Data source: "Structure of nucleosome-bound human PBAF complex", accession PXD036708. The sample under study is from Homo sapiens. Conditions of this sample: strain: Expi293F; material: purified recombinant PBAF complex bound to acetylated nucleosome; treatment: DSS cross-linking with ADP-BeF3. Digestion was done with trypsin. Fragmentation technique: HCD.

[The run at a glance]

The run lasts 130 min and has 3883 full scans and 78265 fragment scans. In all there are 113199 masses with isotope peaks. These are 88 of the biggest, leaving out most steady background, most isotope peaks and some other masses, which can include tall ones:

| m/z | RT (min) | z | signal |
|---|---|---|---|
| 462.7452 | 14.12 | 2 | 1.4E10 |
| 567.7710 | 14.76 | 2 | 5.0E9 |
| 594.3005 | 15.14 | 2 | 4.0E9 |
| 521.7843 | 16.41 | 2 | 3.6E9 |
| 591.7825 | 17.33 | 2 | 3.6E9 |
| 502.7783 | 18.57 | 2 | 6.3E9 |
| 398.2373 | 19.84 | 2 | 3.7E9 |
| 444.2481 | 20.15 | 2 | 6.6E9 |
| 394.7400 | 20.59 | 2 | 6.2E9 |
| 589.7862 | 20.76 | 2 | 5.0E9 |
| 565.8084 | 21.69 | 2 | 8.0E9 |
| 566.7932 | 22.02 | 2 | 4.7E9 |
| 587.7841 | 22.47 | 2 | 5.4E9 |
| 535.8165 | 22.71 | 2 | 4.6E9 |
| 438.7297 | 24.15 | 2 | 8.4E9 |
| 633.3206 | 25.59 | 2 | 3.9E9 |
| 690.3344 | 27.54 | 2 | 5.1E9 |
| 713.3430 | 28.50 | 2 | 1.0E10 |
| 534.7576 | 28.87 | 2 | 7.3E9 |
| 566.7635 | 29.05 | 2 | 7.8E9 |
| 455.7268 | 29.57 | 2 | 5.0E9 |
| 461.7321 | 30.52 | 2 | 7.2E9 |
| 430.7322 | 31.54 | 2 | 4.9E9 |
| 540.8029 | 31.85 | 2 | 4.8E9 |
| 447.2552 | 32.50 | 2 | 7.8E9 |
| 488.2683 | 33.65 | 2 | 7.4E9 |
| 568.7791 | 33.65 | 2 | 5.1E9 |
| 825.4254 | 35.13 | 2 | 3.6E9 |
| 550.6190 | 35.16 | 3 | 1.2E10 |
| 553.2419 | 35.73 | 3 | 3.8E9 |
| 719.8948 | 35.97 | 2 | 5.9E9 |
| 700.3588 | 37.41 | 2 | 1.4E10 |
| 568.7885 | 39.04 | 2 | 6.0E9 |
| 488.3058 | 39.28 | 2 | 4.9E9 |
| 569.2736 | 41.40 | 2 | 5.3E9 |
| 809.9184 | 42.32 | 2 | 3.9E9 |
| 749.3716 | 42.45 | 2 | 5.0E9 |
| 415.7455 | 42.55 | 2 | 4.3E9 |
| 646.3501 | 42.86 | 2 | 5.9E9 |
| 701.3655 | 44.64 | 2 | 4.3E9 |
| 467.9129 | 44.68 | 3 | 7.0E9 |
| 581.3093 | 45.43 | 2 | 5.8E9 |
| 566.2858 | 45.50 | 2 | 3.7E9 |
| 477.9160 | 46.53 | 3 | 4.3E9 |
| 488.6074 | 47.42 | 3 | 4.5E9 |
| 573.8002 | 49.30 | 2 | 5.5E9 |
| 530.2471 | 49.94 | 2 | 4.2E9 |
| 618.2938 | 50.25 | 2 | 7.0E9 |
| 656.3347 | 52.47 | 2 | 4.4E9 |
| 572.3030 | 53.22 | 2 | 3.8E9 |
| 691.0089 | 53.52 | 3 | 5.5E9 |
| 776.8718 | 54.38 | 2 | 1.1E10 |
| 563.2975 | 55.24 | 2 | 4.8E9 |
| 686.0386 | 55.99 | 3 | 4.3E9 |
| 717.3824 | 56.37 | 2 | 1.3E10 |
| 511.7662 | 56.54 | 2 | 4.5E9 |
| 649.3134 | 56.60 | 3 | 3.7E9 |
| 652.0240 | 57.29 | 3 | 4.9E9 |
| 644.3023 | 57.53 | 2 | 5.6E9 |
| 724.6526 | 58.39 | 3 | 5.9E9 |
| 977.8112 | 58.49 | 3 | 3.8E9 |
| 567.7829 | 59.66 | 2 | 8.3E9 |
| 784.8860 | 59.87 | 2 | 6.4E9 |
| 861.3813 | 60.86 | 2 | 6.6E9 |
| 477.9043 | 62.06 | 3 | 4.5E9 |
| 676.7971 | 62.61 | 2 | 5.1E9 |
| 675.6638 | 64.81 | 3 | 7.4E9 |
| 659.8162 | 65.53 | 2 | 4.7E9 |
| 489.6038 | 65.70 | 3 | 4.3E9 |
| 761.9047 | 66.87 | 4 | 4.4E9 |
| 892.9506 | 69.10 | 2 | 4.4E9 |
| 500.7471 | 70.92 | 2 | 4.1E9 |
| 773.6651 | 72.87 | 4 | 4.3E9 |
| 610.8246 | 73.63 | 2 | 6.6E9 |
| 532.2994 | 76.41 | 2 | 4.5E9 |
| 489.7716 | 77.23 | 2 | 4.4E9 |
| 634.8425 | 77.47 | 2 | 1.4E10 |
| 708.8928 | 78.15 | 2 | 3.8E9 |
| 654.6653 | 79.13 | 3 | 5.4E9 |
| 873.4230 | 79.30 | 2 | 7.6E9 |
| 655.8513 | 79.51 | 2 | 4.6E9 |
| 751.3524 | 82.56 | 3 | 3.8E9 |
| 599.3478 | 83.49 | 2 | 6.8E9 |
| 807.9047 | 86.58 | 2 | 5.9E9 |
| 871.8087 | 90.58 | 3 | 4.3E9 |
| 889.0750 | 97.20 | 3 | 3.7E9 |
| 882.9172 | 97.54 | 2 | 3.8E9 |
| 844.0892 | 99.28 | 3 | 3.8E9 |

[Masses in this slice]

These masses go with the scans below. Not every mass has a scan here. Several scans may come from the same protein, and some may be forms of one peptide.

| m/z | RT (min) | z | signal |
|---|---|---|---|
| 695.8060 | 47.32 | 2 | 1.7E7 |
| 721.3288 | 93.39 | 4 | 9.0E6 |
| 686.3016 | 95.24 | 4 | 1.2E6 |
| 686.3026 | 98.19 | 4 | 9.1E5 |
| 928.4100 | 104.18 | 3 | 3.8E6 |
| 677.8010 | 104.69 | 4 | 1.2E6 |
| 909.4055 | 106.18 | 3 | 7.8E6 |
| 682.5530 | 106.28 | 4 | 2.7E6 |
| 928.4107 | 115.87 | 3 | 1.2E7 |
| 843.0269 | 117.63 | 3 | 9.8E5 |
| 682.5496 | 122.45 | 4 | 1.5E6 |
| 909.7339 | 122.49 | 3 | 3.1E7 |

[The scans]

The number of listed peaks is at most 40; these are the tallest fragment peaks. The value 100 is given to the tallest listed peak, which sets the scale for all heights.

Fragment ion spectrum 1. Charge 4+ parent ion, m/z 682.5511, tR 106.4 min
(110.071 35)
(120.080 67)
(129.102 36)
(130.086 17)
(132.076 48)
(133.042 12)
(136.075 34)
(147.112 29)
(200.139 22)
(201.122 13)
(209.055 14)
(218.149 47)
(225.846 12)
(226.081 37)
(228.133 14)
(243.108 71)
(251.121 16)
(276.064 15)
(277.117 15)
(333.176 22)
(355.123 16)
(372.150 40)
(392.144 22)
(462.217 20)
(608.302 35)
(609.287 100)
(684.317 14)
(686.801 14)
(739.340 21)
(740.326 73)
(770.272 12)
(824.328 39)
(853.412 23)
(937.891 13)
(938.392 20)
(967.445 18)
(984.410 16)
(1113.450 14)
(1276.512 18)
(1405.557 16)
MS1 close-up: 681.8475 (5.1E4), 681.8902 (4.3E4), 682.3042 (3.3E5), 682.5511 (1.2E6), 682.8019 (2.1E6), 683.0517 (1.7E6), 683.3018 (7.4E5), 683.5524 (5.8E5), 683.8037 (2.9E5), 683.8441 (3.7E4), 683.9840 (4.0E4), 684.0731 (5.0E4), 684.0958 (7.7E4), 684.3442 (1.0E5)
Candidate sequences:
1. NQEYETLDHLEC(+57.02)DLNLMFEN(+0.98)AK, probability 99%
Protein: Protein polybromo-1 (PBRM1, Q86U86)
Peaks accounted for:
110.071  imm. H
120.080  imm. F
129.102  y1-H2O+
130.086  y1-NH3+
133.042  imm. C(cam)
136.075  imm. Y
147.112  y1+
200.139  y2-H2O+
201.122  y2-NH3+
218.149  y2+
226.081  b2-NH3+
228.133  internal LN
243.108  b2+
276.064  internal C(+57.02)D
277.117  internal FE
333.176  y3+
355.123  b3-NH3+
372.150  b3+
392.144  internal FEN(+0.98)
462.217  y4+
609.287  y5+
686.801  b11++
740.326  y6+
824.328  b13++
853.412  y7+
937.891  b15++
938.392  b15++ isotope
967.445  y8+
1113.450  b9-NH3+

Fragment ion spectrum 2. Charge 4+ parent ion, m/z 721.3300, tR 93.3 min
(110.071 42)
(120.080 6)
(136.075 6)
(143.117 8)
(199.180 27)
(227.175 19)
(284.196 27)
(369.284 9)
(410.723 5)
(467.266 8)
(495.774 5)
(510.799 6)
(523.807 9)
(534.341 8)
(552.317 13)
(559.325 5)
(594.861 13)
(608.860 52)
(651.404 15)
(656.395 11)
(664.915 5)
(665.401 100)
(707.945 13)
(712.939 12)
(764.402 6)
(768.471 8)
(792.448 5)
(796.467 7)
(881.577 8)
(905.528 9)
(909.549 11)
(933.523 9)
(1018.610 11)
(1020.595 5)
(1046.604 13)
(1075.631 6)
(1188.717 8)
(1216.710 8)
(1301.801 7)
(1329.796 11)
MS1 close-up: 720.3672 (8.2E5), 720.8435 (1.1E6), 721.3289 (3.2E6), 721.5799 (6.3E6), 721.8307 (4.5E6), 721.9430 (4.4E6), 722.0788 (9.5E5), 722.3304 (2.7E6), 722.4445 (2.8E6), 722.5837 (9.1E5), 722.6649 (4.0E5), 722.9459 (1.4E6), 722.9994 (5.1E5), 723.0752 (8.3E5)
Candidate sequences:
1. NQEYETLDHLEC(+57.02)DLNLMFENAKR, probability 60%
Protein: Protein polybromo-1 (PBRM1, Q86U86), if the peptide is right
Peaks accounted for:
110.071  imm. H
120.080  imm. F
136.075  imm. Y
764.402  y6+

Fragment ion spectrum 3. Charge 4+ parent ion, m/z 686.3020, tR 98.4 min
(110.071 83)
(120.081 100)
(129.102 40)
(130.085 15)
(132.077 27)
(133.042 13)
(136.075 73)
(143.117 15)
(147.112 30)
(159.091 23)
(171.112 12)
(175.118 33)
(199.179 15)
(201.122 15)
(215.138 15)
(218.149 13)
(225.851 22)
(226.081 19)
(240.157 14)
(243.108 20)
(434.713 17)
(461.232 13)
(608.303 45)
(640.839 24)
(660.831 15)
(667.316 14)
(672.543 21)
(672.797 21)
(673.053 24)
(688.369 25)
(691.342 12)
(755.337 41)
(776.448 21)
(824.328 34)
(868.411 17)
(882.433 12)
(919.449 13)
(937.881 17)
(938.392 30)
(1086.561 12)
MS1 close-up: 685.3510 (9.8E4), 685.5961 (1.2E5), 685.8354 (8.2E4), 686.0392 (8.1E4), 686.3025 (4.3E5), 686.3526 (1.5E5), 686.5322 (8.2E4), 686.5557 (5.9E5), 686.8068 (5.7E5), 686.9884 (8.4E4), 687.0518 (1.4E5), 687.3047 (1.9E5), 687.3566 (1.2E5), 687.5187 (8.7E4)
Compared with scan 1, this peptide measures about 15.00 Da heavier. The peaks in common include that scan's b2+, b13++, y1+ and y2+. Shifted by that mass: scan 1's y6+ to 755.337, y7+ to 868.411.
Candidate sequences:
1. NQEYETLDHLEC(+57.02)DLNLM(+15.99)FENAK, probability 90%
Protein: Protein polybromo-1 (PBRM1, Q86U86)
Peaks accounted for:
110.071  imm. H
120.081  imm. F
129.102  y1-H2O+
130.085  y1-NH3+
133.042  imm. C(cam)
136.075  imm. Y
147.112  y1+
201.122  y2-NH3+
215.138  internal TL
218.149  y2+
226.081  b2-NH3+
243.108  b2+
434.713  y7++
461.232  y4+
608.303  y5+
691.342  y6-CH4SO+
755.337  y6+
824.328  b13++
868.411  y7+

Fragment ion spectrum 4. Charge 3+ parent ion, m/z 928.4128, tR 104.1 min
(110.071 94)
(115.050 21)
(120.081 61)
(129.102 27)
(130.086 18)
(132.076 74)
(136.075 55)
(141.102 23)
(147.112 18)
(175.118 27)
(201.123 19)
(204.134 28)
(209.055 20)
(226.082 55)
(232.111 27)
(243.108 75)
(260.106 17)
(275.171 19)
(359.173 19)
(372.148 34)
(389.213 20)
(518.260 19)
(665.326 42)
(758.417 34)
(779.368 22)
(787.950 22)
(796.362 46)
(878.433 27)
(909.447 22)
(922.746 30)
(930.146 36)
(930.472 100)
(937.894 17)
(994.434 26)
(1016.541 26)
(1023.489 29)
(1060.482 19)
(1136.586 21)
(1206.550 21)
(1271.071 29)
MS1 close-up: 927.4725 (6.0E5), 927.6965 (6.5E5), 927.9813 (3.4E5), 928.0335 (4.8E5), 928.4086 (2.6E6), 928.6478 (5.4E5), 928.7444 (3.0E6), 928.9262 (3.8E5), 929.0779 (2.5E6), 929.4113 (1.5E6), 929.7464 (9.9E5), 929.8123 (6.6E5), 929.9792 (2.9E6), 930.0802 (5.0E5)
Candidate sequences: none found

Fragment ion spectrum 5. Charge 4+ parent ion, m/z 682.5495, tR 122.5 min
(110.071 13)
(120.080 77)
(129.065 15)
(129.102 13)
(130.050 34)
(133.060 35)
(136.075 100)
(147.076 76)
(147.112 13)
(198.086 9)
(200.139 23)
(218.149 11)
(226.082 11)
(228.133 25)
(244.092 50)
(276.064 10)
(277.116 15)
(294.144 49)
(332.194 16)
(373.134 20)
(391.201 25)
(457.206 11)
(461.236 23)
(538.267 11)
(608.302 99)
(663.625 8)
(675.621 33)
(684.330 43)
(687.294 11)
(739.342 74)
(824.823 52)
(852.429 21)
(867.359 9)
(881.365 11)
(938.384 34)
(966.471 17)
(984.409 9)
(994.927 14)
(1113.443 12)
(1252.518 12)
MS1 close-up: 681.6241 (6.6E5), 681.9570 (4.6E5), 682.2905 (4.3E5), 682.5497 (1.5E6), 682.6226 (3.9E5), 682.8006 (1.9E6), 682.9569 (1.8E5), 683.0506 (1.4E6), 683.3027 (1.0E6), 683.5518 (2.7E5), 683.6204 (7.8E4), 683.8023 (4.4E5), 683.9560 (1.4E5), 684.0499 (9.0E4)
Against scan 3, the neutral mass is about 15.01 Da lighter. The peaks in common include that scan's y1+, y2+, y4+ and y5+.
Candidate sequences:
1. N(+0.98)QEYETLDHLEC(+57.02)DLNLMFENAK, probability 90%
2. NQ(+0.98)EYETLDHLEC(+57.02)DLNLMFENAK, probability 10%
Protein: Protein polybromo-1 (PBRM1, Q86U86)
Fragments explained for the first candidate:
110.071  imm. H
120.080  imm. F
129.102  y1-H2O+
136.075  imm. Y
147.112  y1+
200.139  y2-H2O+
218.149  y2+
226.082  b2-H2O+
228.133  internal LN
244.092  b2+
276.064  internal C(+57.02)D
277.116  internal FE
332.194  y3+
373.134  b3+
461.236  y4+
608.302  y5+
687.294  b11++
739.342  y6+
824.823  b13++
852.429  y7+
881.365  b14++
938.384  b15++
966.471  y8+
994.927  b16++
1113.443  b9-H2O+

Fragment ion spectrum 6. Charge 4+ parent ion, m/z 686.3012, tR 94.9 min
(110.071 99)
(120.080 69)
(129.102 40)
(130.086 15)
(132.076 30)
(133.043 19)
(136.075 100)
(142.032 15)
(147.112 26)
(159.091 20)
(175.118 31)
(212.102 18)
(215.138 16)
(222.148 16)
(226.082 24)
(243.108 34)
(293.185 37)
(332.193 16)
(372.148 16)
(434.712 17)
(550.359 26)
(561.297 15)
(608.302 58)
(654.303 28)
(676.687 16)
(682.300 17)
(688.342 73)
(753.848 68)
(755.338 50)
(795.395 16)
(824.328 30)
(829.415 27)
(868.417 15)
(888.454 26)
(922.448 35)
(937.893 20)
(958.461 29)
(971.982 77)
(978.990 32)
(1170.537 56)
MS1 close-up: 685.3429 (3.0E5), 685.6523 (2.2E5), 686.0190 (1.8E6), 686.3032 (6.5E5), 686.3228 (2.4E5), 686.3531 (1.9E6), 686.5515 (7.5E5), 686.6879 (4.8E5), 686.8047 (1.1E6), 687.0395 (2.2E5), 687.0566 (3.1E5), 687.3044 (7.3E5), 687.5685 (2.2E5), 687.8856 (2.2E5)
The same precursor as scan 3, but 3 min earlier. Recurring here: scan 3's b2+, b13++, y1+, y5+, y6+, y7+ and y7++.
Candidate sequences:
1. NQEYETLDHLEC(+57.02)DLNLM(+15.99)FENAK, probability 90%
Protein: Protein polybromo-1 (PBRM1, Q86U86)
Peaks accounted for:
110.071  imm. H
120.080  imm. F
129.102  y1-H2O+
130.086  y1-NH3+
133.043  imm. C(cam)
136.075  imm. Y
147.112  y1+
215.138  internal TL
226.082  b2-NH3+
243.108  b2+
332.193  y3+
372.148  b3+
434.712  y7++
608.302  y5+
755.338  y6+
824.328  b13++
868.417  y7+
937.893  b15++

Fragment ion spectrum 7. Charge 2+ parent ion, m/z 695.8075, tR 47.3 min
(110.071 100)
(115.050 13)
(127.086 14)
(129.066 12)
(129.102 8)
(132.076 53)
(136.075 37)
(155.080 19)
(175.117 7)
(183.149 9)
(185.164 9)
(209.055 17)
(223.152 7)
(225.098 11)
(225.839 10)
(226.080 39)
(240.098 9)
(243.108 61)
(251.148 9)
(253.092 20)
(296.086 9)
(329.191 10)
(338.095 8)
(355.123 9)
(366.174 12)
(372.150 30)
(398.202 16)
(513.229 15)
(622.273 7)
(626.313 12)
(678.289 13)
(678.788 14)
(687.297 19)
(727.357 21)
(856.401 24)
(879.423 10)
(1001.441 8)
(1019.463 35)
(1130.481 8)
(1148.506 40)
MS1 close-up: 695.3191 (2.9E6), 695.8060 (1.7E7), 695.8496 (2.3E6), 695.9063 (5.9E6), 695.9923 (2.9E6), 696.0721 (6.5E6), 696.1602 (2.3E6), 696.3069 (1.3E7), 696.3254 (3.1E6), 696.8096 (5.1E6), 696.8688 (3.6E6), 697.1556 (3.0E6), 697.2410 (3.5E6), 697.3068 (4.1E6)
Candidate sequences:
1. NQEYETLDHLE, probability 99%
Protein: Protein polybromo-1 (PBRM1, Q86U86)
Peaks accounted for:
110.071  imm. H
136.075  imm. Y
223.152  internal HL-CO
225.098  b2-H2O+
226.080  b2-NH3+
243.108  b2+
251.148  internal HL
253.092  internal DH
355.123  b3-NH3+
366.174  internal LDH
372.150  b3+
398.202  y3+
513.229  y4+
626.313  y5+
687.297  p-NH3++
727.357  y6+
856.401  y7+
1019.463  y8+
1148.506  y9+

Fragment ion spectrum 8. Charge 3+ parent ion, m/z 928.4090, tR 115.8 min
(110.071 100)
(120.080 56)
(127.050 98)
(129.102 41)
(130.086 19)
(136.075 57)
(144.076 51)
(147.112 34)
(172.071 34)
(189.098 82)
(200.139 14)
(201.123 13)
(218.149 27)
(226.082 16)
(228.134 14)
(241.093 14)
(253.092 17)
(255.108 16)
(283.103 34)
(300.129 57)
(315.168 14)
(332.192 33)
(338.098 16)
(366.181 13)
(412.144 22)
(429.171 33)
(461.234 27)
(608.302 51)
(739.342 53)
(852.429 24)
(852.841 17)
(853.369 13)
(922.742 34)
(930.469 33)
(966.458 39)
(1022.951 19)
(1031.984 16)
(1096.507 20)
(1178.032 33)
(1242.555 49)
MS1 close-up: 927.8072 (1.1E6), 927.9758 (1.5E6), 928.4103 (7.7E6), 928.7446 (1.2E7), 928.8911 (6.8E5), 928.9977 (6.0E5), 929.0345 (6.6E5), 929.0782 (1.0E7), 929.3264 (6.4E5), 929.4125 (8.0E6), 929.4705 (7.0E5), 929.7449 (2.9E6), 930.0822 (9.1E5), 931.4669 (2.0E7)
Against scan 3, this peptide measures about 41.03 Da heavier. Shared peaks include that scan's y1+, y2+, y4+ and y5+.
Candidate sequences:
1. (+57.02)-NQEYETLDHLEC(+57.02)DLNLMFENAK, probability 70%
Protein: Protein polybromo-1 (PBRM1, Q86U86), if the peptide is right
Peaks accounted for:
110.071  imm. H
120.080  imm. F
129.102  y1-H2O+
130.086  y1-NH3+
136.075  imm. Y
144.076  a1+
147.112  y1+
172.071  b1+
200.139  y2-H2O+
201.123  y2-NH3+
218.149  y2+
228.134  internal LN
253.092  internal DH
283.103  b2-NH3+
300.129  b2+
315.168  y3-NH3+
332.192  y3+
412.144  b3-NH3+
429.171  b3+
461.234  y4+
608.302  y5+
739.342  y6+
852.429  y7+
852.841  b13++
922.742  p-NH3+++
1022.951  b16++
1031.984  y17++
1096.507  y18++
1178.032  y19++
1242.555  y20++

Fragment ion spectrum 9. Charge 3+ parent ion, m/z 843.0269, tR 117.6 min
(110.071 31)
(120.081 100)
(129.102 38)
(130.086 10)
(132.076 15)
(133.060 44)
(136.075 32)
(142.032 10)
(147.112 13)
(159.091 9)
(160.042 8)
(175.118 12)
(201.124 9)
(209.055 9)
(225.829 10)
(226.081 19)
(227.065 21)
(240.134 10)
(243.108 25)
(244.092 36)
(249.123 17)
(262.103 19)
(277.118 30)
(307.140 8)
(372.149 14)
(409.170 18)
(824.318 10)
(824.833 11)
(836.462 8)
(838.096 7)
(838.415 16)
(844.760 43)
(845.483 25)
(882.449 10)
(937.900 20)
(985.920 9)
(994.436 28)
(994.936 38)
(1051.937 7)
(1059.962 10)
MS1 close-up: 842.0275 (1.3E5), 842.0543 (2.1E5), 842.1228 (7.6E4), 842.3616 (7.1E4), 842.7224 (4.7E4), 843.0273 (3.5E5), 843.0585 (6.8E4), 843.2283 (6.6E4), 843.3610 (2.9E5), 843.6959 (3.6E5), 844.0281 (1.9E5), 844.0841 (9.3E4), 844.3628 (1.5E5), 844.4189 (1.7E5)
Compared with scan 1, the neutral mass is about 200.12 Da lighter. Shared peaks include that scan's b2+, b3+ and b15++. Moved by the same mass: that scan's y3+ to 133.060 (y1+ here), y4+ to 262.103 (y2+ here), y5+ to 409.170 (y3+ here).
Candidate sequences:
1. NQEYETLDHLEC(+57.02)DLNLMFEN, probability 90%
Protein: Protein polybromo-1 (PBRM1, Q86U86)
Peaks accounted for:
110.071  imm. H
120.081  imm. F
133.060  y1+
136.075  imm. Y
226.081  b2-NH3+
243.108  b2+
244.092  y2-H2O+
249.123  internal FE-CO
262.103  y2+
277.118  internal FE
372.149  b3+
409.170  y3+
937.900  b15++
985.920  b16-NH3++
994.436  b16++
994.936  b16++ isotope
1059.962  b17++

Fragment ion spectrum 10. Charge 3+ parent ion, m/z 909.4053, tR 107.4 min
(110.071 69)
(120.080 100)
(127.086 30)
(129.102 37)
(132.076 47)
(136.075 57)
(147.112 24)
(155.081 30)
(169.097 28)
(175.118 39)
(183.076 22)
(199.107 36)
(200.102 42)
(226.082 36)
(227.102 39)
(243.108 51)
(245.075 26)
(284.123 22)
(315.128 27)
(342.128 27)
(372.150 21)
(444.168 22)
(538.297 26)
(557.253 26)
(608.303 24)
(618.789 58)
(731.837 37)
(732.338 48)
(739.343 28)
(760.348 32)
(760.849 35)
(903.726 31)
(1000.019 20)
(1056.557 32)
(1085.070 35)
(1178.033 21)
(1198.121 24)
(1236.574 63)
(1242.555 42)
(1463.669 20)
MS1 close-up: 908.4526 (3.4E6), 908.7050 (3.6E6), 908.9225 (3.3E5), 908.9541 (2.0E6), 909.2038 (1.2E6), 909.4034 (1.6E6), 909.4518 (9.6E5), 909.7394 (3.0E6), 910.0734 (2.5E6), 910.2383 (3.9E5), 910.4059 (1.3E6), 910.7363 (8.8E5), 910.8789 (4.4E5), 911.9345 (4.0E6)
Relative to scan 5, this peptide measures about 0.97 Da lighter. Recurring here: scan 5's y1+, y5+ and y6+. Moved by the same mass: that scan's b3+ to 372.150.
Candidate sequences:
1. NQEYETLDHLEC(+57.02)DLNLMFENAK, probability 60%
Protein: Protein polybromo-1 (PBRM1, Q86U86), if the peptide is right
Peaks accounted for:
110.071  imm. H
120.080  imm. F
129.102  y1-H2O+
136.075  imm. Y
147.112  y1+
226.082  b2-NH3+
243.108  b2+
315.128  internal ENA
372.150  b3+
608.303  y5+
739.343  y6+
903.726  p-NH3+++
1178.033  y19++
1242.555  y20++

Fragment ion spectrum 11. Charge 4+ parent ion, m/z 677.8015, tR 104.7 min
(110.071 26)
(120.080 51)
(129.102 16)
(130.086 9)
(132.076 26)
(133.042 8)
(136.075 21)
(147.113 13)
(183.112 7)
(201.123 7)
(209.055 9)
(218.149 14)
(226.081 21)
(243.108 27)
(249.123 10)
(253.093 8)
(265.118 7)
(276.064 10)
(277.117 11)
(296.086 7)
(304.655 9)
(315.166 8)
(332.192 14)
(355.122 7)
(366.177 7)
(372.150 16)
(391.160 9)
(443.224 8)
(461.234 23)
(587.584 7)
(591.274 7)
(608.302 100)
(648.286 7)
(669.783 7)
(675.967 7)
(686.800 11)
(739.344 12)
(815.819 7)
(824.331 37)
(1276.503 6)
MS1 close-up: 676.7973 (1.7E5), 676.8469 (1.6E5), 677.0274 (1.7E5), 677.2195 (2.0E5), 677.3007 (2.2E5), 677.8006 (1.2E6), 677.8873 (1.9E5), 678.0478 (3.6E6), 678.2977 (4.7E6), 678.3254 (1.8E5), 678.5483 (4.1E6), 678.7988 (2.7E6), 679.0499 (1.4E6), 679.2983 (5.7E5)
Candidate sequences:
1. NQEYETLDHLEC(+57.02)D(-18.01)LNLMFENAK, probability 20%
2. NQEYETLD(-18.01)HLEC(+57.02)DLNLMFENAK, probability 5%
Protein: Protein polybromo-1 (PBRM1, Q86U86), if the peptide is right
Fragments explained for the first candidate:
110.071  imm. H
120.080  imm. F
129.102  y1-H2O+
130.086  y1-NH3+
133.042  imm. C(cam)
136.075  imm. Y
147.113  y1+
201.123  y2-NH3+
218.149  y2+
226.081  b2-NH3+
243.108  b2+
249.123  internal FE-CO
253.093  internal DH
277.117  internal FE
304.655  y5++
315.166  y3-NH3+
332.192  y3+
355.122  b3-NH3+
366.177  internal LDH
372.150  b3+
391.160  internal FEN
443.224  y4-H2O+
461.234  y4+
591.274  y5-NH3+
608.302  y5+
686.800  b11++
739.344  y6+

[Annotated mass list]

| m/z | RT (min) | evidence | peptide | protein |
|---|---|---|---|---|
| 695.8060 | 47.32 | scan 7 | NQEYETLDHLE | PBRM1 |
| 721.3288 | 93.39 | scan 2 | NQEYETLDHLEC(+57.02)DLNLMFENAKR (uncertain) | PBRM1, if the peptide is right |
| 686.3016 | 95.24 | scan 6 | NQEYETLDHLEC(+57.02)DLNLM(+15.99)FENAK | PBRM1 |
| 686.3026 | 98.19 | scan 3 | NQEYETLDHLEC(+57.02)DLNLM(+15.99)FENAK | PBRM1 |
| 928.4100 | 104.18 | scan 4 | unlabelled | - |
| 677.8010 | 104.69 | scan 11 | NQEYETLDHLEC(+57.02)D(-18.01)LNLMFENAK (only a guess) | PBRM1, if the peptide is right |
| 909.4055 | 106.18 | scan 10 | NQEYETLDHLEC(+57.02)DLNLMFENAK (uncertain) | PBRM1, if the peptide is right |
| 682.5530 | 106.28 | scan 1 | NQEYETLDHLEC(+57.02)DLNLMFEN(+0.98)AK | PBRM1 |
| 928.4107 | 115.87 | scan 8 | (+57.02)-NQEYETLDHLEC(+57.02)DLNLMFENAK (uncertain) | PBRM1, if the peptide is right |
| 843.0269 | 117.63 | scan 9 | NQEYETLDHLEC(+57.02)DLNLMFEN | PBRM1 |
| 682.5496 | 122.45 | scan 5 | N(+0.98)QEYETLDHLEC(+57.02)DLNLMFENAK (site uncertain) | PBRM1 |
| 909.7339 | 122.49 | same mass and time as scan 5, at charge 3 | N(+0.98)QEYETLDHLEC(+57.02)DLNLMFENAK (site uncertain) | PBRM1 |

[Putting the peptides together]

- Scans 1, 3, 5, 6, 7 and 9: 3 peptides of Protein polybromo-1 (PBRM1, Q86U86). These scans cover residues 439-460 of its 1689 residues. Scans 2, 8, 10 and 11 may belong here too.